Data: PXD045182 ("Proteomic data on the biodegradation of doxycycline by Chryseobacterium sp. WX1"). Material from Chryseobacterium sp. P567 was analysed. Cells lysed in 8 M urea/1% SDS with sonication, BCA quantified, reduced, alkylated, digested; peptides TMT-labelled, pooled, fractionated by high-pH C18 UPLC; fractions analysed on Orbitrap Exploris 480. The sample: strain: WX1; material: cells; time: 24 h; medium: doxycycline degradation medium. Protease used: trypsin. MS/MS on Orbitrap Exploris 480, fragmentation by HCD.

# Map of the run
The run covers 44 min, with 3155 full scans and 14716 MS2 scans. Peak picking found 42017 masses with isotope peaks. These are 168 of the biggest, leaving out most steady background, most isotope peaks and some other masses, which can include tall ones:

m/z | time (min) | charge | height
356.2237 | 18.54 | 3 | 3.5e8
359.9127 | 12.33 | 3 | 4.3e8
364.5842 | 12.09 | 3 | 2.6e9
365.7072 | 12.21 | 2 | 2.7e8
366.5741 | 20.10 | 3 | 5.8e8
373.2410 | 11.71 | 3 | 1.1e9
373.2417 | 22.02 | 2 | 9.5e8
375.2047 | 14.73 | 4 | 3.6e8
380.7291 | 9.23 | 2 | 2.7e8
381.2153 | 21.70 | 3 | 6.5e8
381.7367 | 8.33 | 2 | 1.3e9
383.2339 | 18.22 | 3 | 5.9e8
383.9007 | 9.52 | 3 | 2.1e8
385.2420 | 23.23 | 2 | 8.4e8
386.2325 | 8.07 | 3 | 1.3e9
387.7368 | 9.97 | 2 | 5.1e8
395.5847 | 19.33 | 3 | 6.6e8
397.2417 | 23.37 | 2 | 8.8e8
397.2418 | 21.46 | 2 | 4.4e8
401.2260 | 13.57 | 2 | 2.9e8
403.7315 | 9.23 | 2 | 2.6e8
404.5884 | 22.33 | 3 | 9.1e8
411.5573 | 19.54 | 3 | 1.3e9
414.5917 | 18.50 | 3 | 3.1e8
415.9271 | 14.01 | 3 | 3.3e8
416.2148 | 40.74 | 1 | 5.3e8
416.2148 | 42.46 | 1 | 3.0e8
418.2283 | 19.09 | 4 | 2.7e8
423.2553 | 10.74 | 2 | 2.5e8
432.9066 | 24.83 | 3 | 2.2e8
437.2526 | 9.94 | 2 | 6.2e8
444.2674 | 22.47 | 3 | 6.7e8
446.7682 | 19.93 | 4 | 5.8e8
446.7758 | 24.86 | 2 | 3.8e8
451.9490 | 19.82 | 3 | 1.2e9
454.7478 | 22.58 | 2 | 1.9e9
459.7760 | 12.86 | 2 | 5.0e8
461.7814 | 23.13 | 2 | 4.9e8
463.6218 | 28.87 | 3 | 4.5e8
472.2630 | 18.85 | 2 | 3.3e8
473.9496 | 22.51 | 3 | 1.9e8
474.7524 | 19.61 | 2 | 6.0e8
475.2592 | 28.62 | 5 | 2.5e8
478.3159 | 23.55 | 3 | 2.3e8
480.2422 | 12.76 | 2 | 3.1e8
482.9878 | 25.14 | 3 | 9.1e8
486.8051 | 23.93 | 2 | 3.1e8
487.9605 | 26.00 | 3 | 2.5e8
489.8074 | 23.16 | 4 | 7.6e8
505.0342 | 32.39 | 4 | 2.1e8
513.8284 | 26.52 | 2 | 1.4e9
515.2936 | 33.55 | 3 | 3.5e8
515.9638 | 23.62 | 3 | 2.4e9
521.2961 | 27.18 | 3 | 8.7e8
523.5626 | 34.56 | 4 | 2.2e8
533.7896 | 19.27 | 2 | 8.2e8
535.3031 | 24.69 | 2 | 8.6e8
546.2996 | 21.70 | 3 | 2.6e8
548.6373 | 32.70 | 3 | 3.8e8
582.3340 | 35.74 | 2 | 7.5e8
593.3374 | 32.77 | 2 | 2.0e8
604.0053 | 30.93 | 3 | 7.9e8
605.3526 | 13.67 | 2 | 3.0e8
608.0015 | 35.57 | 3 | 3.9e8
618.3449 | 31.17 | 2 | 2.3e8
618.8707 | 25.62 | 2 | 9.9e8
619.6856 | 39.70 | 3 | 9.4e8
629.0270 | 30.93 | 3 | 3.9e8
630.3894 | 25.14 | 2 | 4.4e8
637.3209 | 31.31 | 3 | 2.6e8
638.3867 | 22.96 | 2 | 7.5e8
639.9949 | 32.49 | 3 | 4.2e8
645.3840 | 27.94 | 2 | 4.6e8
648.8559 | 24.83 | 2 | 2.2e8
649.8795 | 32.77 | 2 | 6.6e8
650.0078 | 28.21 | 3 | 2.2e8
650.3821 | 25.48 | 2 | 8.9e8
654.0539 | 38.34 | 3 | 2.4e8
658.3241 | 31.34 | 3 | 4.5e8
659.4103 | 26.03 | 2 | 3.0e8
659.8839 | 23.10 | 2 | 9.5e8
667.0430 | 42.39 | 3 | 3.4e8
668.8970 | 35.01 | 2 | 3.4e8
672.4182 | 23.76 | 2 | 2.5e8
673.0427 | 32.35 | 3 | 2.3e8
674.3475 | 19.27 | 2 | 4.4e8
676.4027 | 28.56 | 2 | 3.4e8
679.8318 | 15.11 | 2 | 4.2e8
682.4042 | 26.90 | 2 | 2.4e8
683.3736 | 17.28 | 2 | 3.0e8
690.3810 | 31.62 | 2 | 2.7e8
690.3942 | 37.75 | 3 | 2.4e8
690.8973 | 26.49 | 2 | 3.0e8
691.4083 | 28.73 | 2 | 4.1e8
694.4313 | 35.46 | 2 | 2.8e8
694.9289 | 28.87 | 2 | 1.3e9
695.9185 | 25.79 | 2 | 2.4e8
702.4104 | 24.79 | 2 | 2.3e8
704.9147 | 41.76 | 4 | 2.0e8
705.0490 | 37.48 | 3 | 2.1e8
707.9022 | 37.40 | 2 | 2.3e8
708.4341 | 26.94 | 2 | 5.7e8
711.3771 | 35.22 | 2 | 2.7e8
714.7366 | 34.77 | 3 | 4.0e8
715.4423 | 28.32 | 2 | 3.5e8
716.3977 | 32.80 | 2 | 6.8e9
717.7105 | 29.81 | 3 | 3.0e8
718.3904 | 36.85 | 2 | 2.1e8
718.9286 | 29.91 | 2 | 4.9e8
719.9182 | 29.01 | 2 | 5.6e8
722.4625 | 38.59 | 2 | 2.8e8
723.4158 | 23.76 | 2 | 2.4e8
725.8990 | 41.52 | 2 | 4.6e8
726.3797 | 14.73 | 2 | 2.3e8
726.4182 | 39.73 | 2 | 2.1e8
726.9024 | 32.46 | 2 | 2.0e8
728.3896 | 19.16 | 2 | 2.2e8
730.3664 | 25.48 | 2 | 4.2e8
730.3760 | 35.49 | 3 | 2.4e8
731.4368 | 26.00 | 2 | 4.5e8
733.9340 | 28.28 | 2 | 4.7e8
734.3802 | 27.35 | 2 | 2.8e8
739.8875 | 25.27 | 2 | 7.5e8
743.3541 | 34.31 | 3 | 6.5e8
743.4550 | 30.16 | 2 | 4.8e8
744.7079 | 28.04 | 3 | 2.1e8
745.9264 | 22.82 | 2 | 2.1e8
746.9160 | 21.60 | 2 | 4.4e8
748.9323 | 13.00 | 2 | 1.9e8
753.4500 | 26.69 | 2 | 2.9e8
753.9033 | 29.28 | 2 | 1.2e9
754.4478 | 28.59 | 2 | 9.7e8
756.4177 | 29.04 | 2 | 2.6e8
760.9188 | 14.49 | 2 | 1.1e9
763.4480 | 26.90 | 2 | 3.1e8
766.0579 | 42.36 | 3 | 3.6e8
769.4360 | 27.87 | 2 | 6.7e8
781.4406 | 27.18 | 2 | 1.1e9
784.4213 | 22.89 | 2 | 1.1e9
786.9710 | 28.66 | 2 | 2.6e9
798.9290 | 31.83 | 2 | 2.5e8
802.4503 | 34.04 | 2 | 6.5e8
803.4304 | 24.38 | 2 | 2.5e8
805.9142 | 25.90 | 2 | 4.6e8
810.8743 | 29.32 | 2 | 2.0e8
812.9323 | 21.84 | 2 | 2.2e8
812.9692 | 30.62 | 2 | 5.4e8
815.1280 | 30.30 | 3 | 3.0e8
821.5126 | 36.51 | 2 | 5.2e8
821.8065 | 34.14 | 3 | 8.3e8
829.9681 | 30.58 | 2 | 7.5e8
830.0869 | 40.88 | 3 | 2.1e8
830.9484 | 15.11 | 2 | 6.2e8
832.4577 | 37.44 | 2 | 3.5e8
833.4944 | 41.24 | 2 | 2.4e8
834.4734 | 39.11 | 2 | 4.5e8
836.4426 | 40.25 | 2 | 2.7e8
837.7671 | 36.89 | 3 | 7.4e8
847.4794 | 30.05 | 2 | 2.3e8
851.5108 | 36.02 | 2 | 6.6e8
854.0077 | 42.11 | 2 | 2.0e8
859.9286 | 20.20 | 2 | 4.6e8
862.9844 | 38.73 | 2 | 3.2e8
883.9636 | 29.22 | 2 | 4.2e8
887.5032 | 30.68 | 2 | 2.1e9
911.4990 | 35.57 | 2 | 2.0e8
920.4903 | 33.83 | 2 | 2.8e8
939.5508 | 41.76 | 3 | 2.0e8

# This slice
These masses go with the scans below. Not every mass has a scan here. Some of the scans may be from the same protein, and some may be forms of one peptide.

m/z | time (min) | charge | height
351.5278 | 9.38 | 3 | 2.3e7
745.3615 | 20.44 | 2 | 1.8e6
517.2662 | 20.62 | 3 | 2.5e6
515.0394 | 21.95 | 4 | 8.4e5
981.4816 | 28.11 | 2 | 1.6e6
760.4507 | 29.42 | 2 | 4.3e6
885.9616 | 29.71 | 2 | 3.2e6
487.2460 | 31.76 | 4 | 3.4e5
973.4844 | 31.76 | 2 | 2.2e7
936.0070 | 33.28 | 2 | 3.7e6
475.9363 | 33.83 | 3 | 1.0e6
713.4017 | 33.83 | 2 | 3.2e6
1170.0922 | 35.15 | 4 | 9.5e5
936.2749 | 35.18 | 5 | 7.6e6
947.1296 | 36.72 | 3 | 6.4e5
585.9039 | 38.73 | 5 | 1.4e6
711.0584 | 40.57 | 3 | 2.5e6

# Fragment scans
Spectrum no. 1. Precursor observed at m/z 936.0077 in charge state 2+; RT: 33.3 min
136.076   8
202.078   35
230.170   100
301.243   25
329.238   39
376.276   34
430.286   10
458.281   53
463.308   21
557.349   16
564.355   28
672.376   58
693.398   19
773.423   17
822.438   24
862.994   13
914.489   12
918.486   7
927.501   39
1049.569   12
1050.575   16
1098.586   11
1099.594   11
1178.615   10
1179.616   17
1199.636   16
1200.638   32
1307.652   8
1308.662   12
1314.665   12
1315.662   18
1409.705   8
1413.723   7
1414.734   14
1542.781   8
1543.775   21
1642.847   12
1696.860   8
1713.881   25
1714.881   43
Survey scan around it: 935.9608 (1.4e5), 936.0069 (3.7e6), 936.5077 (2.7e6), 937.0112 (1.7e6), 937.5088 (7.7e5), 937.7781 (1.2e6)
Peak identities: 376.276 y(1)+ | 463.308 y(2)+ | 564.355 y(3)+ | 693.398 y(4)+ | 822.438 y(5)+ | 1098.586 y(7)+ | 1199.636 y(8)+ | 1314.665 y(9)+ | 1413.723 y(10)+ | 1542.781 y(11)+ | 329.238 b(1)+ | 458.281 b(2)+ | 557.349 b(3)+ | 672.376 b(4)+ | 773.423 b(5)+ | 1049.569 b(7)+ | 1178.615 b(8)+ | 1307.652 b(9)+ | 301.243 a(1)+ | 430.286 a(2)+ | 136.076 imm. Y | 230.170 intact tag | 1099.594 y(7)+ M+1 | 1308.662 b(9)+ M+1 | 1315.662 y(9)+ M+1
Best hit: (tmt)-VEVDTYIEETSK(tmt) (confidence 0.99)

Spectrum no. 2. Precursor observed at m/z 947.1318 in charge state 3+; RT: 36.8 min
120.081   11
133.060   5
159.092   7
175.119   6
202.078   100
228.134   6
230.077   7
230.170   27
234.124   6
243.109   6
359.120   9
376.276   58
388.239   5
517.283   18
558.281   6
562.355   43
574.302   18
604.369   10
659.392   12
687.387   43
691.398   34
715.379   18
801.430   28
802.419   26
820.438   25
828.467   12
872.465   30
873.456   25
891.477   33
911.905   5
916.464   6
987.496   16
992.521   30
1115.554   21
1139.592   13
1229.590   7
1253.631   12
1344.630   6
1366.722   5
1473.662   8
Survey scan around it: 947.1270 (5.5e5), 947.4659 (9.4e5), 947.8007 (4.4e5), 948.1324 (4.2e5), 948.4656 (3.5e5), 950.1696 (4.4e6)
Peak identities: 376.276 y(1)+ | 562.355 y(2)+ | 691.398 y(3)+ | 820.438 y(4)+ | 891.477 y(5)+ | 992.521 y(6)+ | 1139.592 y(7)+ | 1253.631 y(8)+ | 1366.722 y(9)+ | 388.239 b(2)+ | 517.283 b(3)+ | 574.302 b(4)+ | 687.387 b(5)+ | 801.430 b(6)+ | 872.465 b(7)+ | 987.496 b(8)+ | 1115.554 b(9)+ | 1229.590 b(10)+ | 1344.630 b(11)+ | 1473.662 b(12)+ | 659.392 a(5)+ | 228.134 internal-LN | 230.077 internal-ND | 243.109 internal-QN | 359.120 internal-NDE | 120.081 imm. F | 159.092 imm. W | 230.170 intact tag
Best hit: (tmt)-GTEGLNAN(deam)QNDELNFTAEEWK(tmt) (confidence 0.85); alternatively (tmt)-GTEGLN(deam)ANQNDELNFTAEEWK(tmt) (confidence 0.10)
Localization is not certain.

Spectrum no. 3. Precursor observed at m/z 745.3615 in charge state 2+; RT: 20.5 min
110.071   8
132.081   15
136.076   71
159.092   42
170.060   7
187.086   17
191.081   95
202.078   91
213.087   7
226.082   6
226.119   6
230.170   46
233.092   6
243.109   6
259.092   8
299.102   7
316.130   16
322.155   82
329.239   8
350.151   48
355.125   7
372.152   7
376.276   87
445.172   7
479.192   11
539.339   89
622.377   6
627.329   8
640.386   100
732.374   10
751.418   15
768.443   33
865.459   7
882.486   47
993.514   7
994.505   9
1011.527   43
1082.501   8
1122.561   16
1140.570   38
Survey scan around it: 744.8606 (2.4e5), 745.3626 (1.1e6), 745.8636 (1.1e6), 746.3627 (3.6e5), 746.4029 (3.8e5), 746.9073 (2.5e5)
Peak identities: 376.276 y(1)+ | 539.339 y(2)+ | 640.386 y(3)+ | 768.443 y(4)+ | 882.486 y(5)+ | 1011.527 y(6)+ | 1140.570 y(7)+ | 350.151 b(2)+ | 479.192 b(3)+ | 622.377 y(3)-H2O+ | 751.418 y(4)-NH3+ | 865.459 y(5)-NH3+ | 993.514 y(6)-H2O+ | 994.505 y(6)-NH3+ | 1122.561 y(7)-H2O+ | 322.155 a(2)+ | 243.109 internal-NQ | 259.092 internal-EE | 316.130 internal-WE | 372.152 internal-ENQ | 445.172 internal-WEE | 136.076 imm. Y | 159.092 imm. W | 230.170 intact tag
Best hit: YWEENQTYK(tmt) (confidence 0.99)

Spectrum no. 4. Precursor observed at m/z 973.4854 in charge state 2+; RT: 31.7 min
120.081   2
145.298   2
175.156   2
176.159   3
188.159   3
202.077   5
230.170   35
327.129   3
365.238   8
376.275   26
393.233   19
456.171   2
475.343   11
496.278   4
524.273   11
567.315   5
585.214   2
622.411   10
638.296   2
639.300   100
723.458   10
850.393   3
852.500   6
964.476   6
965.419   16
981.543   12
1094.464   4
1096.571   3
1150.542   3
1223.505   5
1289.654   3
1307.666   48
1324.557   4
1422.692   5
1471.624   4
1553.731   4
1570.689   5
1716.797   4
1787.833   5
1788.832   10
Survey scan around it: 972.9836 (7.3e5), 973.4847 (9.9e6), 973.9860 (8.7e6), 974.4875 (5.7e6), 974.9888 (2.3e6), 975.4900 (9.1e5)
Peak identities: 376.275 y(1)+ | 475.343 y(2)+ | 622.411 y(3)+ | 723.458 y(4)+ | 852.500 y(5)+ | 981.543 y(6)+ | 1096.571 y(7)+ | 1307.666 y(9)+ | 1422.692 y(10)+ | 1553.731 y(11)+ | 393.233 b(1)+ | 524.273 b(2)+ | 639.300 b(3)+ | 850.393 b(5)+ | 965.419 b(6)+ | 1094.464 b(7)+ | 1223.505 b(8)+ | 1324.557 b(9)+ | 1471.624 b(10)+ | 1570.689 b(11)+ | 1289.654 y(9)-H2O+ | 365.238 a(1)+ | 496.278 a(2)+ | 964.476 precursor-H2O++ | 327.129 internal-DPN | 456.171 internal-PNDE | 585.214 internal-PNDEE | 120.081 imm. F | 230.170 intact tag
Best hit: (tmt)-YMDPNDEETFVK(tmt) (confidence 0.99)

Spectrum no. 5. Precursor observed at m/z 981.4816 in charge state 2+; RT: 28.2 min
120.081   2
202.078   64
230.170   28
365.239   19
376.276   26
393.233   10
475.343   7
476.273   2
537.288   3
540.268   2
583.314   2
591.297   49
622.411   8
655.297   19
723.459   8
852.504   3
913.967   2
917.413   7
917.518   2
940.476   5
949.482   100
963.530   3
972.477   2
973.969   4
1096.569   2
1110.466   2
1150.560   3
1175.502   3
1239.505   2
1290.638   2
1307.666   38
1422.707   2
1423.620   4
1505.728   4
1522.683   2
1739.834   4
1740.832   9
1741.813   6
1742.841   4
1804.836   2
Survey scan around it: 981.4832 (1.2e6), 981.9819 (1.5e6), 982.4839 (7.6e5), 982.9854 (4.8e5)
Relative to scan 4, the neutral mass is about 15.99 Da heavier. Recurring here: scan 4's y(1)+, y(2)+, y(3)+, y(4)+, y(5)+, y(7)+, y(9)+ and y(10)+. Moved by the same mass: that scan's b(2)+ to 540.268, b(3)+ to 655.297, b(7)+ to 1110.466, b(8)+ to 1239.505.
Peak identities: 376.276 y(1)+ | 475.343 y(2)+ | 622.411 y(3)+ | 723.459 y(4)+ | 852.504 y(5)+ | 1096.569 y(7)+ | 1307.666 y(9)+ | 1422.707 y(10)+ | 393.233 b(1)+ | 540.268 b(2)+ | 655.297 b(3)+ | 1110.466 b(7)+ | 1239.505 b(8)+ | 963.530 y(6)-H2O+ | 1290.638 y(9)-NH3+ | 1505.728 y(11)-CH4SO+ | 476.273 b(2)-CH4SO+ | 591.297 b(3)-CH4SO+ | 917.413 b(6)-CH4SO+ | 1175.502 b(8)-CH4SO+ | 1423.620 b(10)-CH4SO+ | 1522.683 b(11)-CH4SO+ | 365.239 a(1)+ | 949.482 precursor-CH4SO++ | 972.477 precursor-H2O++ | 120.081 imm. F | 230.170 intact tag
Best hit: (tmt)-YM(ox)DPNDEETFVK(tmt) (confidence 0.99)

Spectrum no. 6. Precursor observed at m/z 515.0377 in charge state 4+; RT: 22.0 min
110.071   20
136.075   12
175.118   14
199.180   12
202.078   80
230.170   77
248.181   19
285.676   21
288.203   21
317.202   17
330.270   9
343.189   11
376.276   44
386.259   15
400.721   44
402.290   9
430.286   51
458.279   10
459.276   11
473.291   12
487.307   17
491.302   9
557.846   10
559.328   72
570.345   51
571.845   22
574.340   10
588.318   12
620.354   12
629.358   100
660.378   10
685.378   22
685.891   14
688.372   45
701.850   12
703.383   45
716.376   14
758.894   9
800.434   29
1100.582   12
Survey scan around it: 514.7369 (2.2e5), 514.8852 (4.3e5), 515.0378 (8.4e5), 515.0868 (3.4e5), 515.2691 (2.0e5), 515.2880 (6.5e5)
Peak identities: 376.276 y(1)+ | 491.302 y(2)+ | 574.340 y(3)+ | 703.383 y(4)+ | 800.434 y(5)+ | 400.721 y(5)++ | 317.202 b(1)+ | 430.286 b(2)+ | 559.328 b(3)+ | 688.372 b(4)+ | 571.845 b(6)++ | 629.358 b(7)++ | 473.291 y(2)-H2O+ | 343.189 y(4)-H2O++ | 620.354 b(7)-H2O++ | 402.290 a(2)+ | 660.378 a(4)+ | 570.345 internal-PK(tmt)D | 230.170 intact tag
Best hit: (tmt)-SLEEPK(tmt)DPET(-h2o)DK(tmt) (confidence 0.75); alternatively (tmt)-SLEEPK(tmt)DPETD(-h2o)K(tmt) (confidence 0.10); alternatively (tmt)-SLEEPK(tmt)DPE(-h2o)TDK(tmt) (confidence 0.05)
Localization is not certain.

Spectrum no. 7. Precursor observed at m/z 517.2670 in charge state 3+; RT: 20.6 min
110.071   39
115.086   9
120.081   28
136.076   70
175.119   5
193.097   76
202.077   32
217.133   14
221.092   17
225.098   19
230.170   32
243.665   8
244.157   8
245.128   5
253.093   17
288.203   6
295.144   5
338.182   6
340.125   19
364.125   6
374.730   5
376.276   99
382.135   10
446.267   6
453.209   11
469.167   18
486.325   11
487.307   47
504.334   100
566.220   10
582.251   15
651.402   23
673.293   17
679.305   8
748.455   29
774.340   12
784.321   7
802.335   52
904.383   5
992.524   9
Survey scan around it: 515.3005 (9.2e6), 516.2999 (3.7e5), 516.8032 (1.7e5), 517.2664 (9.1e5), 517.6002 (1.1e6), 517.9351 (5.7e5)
Peak identities: 376.276 y(1)+ | 504.334 y(2)+ | 651.402 y(3)+ | 748.455 y(4)+ | 374.730 y(4)++ | 992.524 y(6)+ | 221.092 b(2)+ | 673.293 b(6)+ | 802.335 b(7)+ | 486.325 y(2)-H2O+ | 487.307 y(2)-NH3+ | 244.157 y(2)-NH3++ | 784.321 b(7)-H2O+ | 193.097 a(2)+ | 774.340 a(7)+ | 217.133 internal-PF-CO | 225.098 internal-SH | 245.128 internal-PF | 253.093 internal-HD | 338.182 internal-ISH | 340.125 internal-SHD | 364.125 internal-HDE-H2O | 382.135 internal-HDE | 453.209 internal-ISHD | 469.167 internal-SHDE | 110.071 imm. H | 120.081 imm. F | 136.076 imm. Y | 230.170 intact tag
Best hit: GYISHDEPFQK(tmt) (confidence 0.99)

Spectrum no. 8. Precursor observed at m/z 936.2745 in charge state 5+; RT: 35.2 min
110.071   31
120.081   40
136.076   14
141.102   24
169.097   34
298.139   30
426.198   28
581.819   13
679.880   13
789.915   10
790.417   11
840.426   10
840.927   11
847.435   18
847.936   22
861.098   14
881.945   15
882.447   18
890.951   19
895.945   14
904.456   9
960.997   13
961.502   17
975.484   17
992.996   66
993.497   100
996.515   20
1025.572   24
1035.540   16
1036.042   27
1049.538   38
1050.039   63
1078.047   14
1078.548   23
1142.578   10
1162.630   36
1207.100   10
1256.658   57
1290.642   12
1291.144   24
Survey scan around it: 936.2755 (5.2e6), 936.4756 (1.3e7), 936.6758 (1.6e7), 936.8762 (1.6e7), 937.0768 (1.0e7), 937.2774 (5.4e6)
Peak identities: 975.484 y(8)+ | 1256.658 y(11)+ | 840.426 y(15)++ | 904.456 y(16)++ | 960.997 y(17)++ | 996.515 y(18)++ | 1078.047 y(19)++ | 1290.642 y(23)++ | 1025.572 b(7)+ | 1162.630 b(8)+ | 581.819 b(8)++ | 679.880 b(10)++ | 789.915 b(12)++ | 847.435 b(13)++ | 890.951 b(14)++ | 992.996 b(16)++ | 1049.538 b(17)++ | 1142.578 y(10)-NH3+ | 895.945 y(16)-NH3++ | 881.945 b(14)-H2O++ | 141.102 internal-PA-CO | 169.097 internal-PA | 298.139 internal-PAE | 426.198 internal-PAEQ | 110.071 imm. H | 120.081 imm. F | 136.076 imm. Y | 790.417 b(12)++ M+1 | 840.927 y(15)++ M+1 | 847.936 b(13)++ M+1 | 882.447 b(14)-H2O++ M+1 | 961.502 y(17)++ M+1 | 993.497 b(16)++ M+1 | 1050.039 b(17)++ M+1 | 1078.548 y(19)++ M+1 | 1291.144 y(23)++ M+1
Best hit: (tmt)-HQGFNVLHPVGYDSFGLPAEQYAIQTGQHPAITTEQNINR (confidence 0.90)

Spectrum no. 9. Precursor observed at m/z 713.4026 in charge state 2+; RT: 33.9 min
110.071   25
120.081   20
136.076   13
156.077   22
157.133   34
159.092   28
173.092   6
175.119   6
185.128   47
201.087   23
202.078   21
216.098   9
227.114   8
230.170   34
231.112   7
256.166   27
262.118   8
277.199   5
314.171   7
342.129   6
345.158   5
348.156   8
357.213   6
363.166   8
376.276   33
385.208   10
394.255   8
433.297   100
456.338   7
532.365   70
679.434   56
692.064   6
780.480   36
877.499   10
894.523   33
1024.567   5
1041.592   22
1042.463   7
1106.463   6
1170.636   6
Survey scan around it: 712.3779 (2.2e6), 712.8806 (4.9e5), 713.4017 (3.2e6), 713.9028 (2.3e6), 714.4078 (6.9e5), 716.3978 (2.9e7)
Peak identities: 376.276 y(1)+ | 433.297 y(2)+ | 532.365 y(3)+ | 679.434 y(4)+ | 780.480 y(5)+ | 894.523 y(6)+ | 1041.592 y(7)+ | 1170.636 y(8)+ | 185.128 b(2)+ | 256.166 b(3)+ | 385.208 b(4)+ | 877.499 y(6)-NH3+ | 1024.567 y(7)-NH3+ | 157.133 a(2)+ | 357.213 a(4)+ | 173.092 internal-AE-CO | 201.087 internal-AE | 216.098 internal-NT | 262.118 internal-FN | 314.171 internal-LAE | 345.158 internal-FNT-H2O | 348.156 internal-AEF | 363.166 internal-FNT | 120.081 imm. F | 230.170 intact tag
Best hit: ALAEFNTFVGK(tmt) (confidence 0.99)

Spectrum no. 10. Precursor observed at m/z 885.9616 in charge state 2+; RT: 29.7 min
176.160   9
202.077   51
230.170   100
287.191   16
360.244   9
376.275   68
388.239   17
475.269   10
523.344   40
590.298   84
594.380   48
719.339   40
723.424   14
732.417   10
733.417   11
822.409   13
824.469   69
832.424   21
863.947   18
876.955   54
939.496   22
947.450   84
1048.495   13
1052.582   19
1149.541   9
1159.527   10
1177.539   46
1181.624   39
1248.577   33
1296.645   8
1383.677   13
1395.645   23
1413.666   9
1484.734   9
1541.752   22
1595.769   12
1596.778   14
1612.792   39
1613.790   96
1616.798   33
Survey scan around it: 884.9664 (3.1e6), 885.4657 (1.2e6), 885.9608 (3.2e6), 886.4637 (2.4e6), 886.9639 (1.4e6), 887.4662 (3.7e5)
Peak identities: 376.275 y(1)+ | 523.344 y(2)+ | 594.380 y(3)+ | 723.424 y(4)+ | 824.469 y(5)+ | 939.496 y(6)+ | 1052.582 y(7)+ | 1181.624 y(8)+ | 1296.645 y(9)+ | 1383.677 y(10)+ | 1484.734 y(11)+ | 287.191 b(1)+ | 388.239 b(2)+ | 475.269 b(3)+ | 590.298 b(4)+ | 719.339 b(5)+ | 832.424 b(6)+ | 947.450 b(7)+ | 1048.495 b(8)+ | 1177.539 b(9)+ | 1248.577 b(10)+ | 1395.645 b(11)+ | 1159.527 b(9)-H2O+ | 360.244 a(2)+ | 1149.541 a(9)+ | 876.955 precursor-H2O++ | 230.170 intact tag
Best hit: (tmt)-GTSDELDTEAFK(tmt) (confidence 0.99)

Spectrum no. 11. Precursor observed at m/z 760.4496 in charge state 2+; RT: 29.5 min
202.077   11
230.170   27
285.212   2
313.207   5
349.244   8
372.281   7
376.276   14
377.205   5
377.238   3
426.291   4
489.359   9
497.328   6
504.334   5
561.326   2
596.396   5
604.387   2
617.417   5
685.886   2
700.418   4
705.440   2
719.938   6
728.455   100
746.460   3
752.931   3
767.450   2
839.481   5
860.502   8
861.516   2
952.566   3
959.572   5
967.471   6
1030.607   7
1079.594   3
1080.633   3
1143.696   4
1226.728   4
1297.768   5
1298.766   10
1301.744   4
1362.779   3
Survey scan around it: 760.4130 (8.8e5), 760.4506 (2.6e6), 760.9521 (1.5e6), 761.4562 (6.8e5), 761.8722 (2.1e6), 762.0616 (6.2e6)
Peak identities: 376.276 y(1)+ | 504.334 y(2)+ | 617.417 y(3)+ | 746.460 y(4)+ | 860.502 y(5)+ | 959.572 y(6)+ | 1030.607 y(7)+ | 1143.696 y(8)+ | 377.205 b(1)+ | 561.326 b(3)+ | 728.455 y(4)-H2O+ | 426.291 b(2)-CH4SO+ | 497.328 b(3)-CH4SO+ | 596.396 b(4)-CH4SO+ | 839.481 b(6)-CH4SO+ | 952.566 b(7)-CH4SO+ | 230.170 intact tag
Best hit: (tmt)-M(ox)IAVNELQK(tmt) (confidence 0.99)

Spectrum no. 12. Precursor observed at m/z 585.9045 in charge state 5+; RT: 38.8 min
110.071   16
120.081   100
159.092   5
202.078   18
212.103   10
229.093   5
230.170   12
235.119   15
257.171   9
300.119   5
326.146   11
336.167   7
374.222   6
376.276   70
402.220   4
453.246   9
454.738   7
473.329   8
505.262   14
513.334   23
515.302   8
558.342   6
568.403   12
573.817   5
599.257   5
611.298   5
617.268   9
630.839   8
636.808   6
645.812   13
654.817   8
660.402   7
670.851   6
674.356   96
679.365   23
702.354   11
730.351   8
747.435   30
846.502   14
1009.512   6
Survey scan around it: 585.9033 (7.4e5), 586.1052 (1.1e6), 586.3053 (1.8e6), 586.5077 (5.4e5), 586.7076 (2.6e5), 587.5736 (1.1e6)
Peak identities: 376.276 y(1)+ | 513.334 y(2)+ | 257.171 y(2)++ | 660.402 y(3)+ | 747.435 y(4)+ | 374.222 y(4)++ | 846.502 y(5)+ | 573.817 y(7)++ | 630.839 y(8)++ | 679.365 y(9)++ | 453.246 y(9)+++ | 674.356 b(4)+ | 454.738 b(6)++ | 1009.512 b(7)+ | 505.262 b(7)++ | 611.298 b(9)++ | 654.817 b(10)++ | 670.851 y(9)-NH3++ | 645.812 b(10)-H2O++ | 702.354 b(11)-H2O++ | 212.103 internal-PN | 229.093 internal-NN | 235.119 internal-PH | 300.119 internal-PDS | 326.146 internal-PNN | 336.167 internal-PHT | 110.071 imm. H | 120.081 imm. F | 159.092 imm. W | 230.170 intact tag
Best hit: (tmt)-DTLDPHTPDSIFPNNWVSFHK(tmt) (confidence 0.99)

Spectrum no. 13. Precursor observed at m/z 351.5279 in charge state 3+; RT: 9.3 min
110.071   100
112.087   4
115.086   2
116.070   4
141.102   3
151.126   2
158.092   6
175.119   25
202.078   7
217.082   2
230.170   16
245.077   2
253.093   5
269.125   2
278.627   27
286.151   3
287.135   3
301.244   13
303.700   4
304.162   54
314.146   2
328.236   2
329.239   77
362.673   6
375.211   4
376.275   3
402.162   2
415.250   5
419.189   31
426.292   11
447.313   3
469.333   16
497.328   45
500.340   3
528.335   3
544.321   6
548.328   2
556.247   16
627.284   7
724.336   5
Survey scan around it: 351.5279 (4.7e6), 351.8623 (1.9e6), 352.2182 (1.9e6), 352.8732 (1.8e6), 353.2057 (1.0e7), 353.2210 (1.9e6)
Peak identities: 175.119 y(1)+ | 304.162 y(2)+ | 419.189 y(3)+ | 556.247 y(4)+ | 278.627 y(4)++ | 627.284 y(5)+ | 314.146 y(5)++ | 724.336 y(6)+ | 362.673 y(6)++ | 329.239 b(1)+ | 426.292 b(2)+ | 497.328 b(3)+ | 375.211 b(5)++ | 158.092 y(1)-NH3+ | 286.151 y(2)-H2O+ | 287.135 y(2)-NH3+ | 402.162 y(3)-NH3+ | 301.244 a(1)+ | 469.333 a(3)+ | 217.082 internal-DE-CO | 245.077 internal-DE | 253.093 internal-HD | 110.071 imm. H | 112.087 imm. R-NH3 | 230.170 intact tag
Best hit: (tmt)-VPAHDER (confidence 0.99)

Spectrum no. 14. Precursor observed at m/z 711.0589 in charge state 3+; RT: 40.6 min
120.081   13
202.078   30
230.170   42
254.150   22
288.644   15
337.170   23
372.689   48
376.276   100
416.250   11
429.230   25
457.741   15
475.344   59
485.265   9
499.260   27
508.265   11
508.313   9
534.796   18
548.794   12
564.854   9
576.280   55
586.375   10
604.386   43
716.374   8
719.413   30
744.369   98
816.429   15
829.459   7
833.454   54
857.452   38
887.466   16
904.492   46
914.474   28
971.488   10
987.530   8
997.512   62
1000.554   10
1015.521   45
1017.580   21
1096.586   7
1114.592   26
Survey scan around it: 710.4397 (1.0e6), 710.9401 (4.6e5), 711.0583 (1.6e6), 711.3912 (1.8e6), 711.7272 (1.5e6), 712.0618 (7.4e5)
Peak identities: 376.276 y(1)+ | 475.344 y(2)+ | 604.386 y(3)+ | 719.413 y(4)+ | 833.454 y(5)+ | 904.492 y(6)+ | 1017.580 y(7)+ | 416.250 b(1)+ | 576.280 b(2)+ | 744.369 b(4)+ | 857.452 b(5)+ | 914.474 b(6)+ | 1015.521 b(7)+ | 1114.592 b(8)+ | 586.375 y(3)-H2O+ | 816.429 y(5)-NH3+ | 887.466 y(6)-NH3+ | 1000.554 y(7)-NH3+ | 997.512 b(7)-H2O+ | 1096.586 b(8)-H2O+ | 716.374 a(4)+ | 829.459 a(5)+ | 987.530 a(7)+ | 230.170 intact tag
Best hit: (tmt)-WC(cam)PALGTVLANDEVK(tmt) (confidence 0.99)

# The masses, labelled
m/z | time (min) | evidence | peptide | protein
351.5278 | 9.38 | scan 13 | (tmt)-VPAHDER | leuS
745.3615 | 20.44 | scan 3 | YWEENQTYK(tmt) | leuS
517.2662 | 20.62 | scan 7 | GYISHDEPFQK(tmt) | leuS
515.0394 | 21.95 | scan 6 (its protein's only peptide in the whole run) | (tmt)-SLEEPK(tmt)DPET(-h2o)DK(tmt) (site uncertain) | a variant or close relative of trpS (rests on one peptide)
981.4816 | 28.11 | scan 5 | (tmt)-YM(ox)DPNDEETFVK(tmt) | leuS
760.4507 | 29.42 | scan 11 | (tmt)-M(ox)IAVNELQK(tmt) | leuS
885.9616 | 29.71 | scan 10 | (tmt)-GTSDELDTEAFK(tmt) | leuS
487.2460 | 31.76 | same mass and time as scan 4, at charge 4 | (tmt)-YMDPNDEETFVK(tmt) | leuS
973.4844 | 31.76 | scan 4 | (tmt)-YMDPNDEETFVK(tmt) | leuS
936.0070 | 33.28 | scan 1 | (tmt)-VEVDTYIEETSK(tmt) | leuS
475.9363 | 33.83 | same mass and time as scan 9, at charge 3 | ALAEFNTFVGK(tmt) | Amidinotransferase (A0A1Z3W7L0)
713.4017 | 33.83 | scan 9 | ALAEFNTFVGK(tmt) | Amidinotransferase (A0A1Z3W7L0)
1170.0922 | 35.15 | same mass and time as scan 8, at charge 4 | (tmt)-HQGFNVLHPVGYDSFGLPAEQYAIQTGQHPAITTEQNINR | leuS
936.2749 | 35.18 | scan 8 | (tmt)-HQGFNVLHPVGYDSFGLPAEQYAIQTGQHPAITTEQNINR | leuS
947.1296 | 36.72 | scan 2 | (tmt)-GTEGLNAN(deam)QNDELNFTAEEWK(tmt) (site uncertain) | a variant or close relative of leuS
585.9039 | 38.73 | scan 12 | (tmt)-DTLDPHTPDSIFPNNWVSFHK(tmt) | Amidinotransferase (A0A1Z3W7L0)
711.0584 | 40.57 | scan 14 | (tmt)-WC(cam)PALGTVLANDEVK(tmt) | leuS

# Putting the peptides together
- Scans 1, 2, 3, 4, 5, 7, 8, 10, 11, 13 and 14: 10 peptides of Leucine--tRNA ligase (leuS, A0A411DI35, Chryseobacterium indologenes) or of its close relatives.
- Scans 9 and 12: 2 peptides of Amidinotransferase (EG352_17385, A0A1Z3W7L0, Chryseobacterium indologenes). These scans cover residues 40-50 and 63-83 of its 307 residues.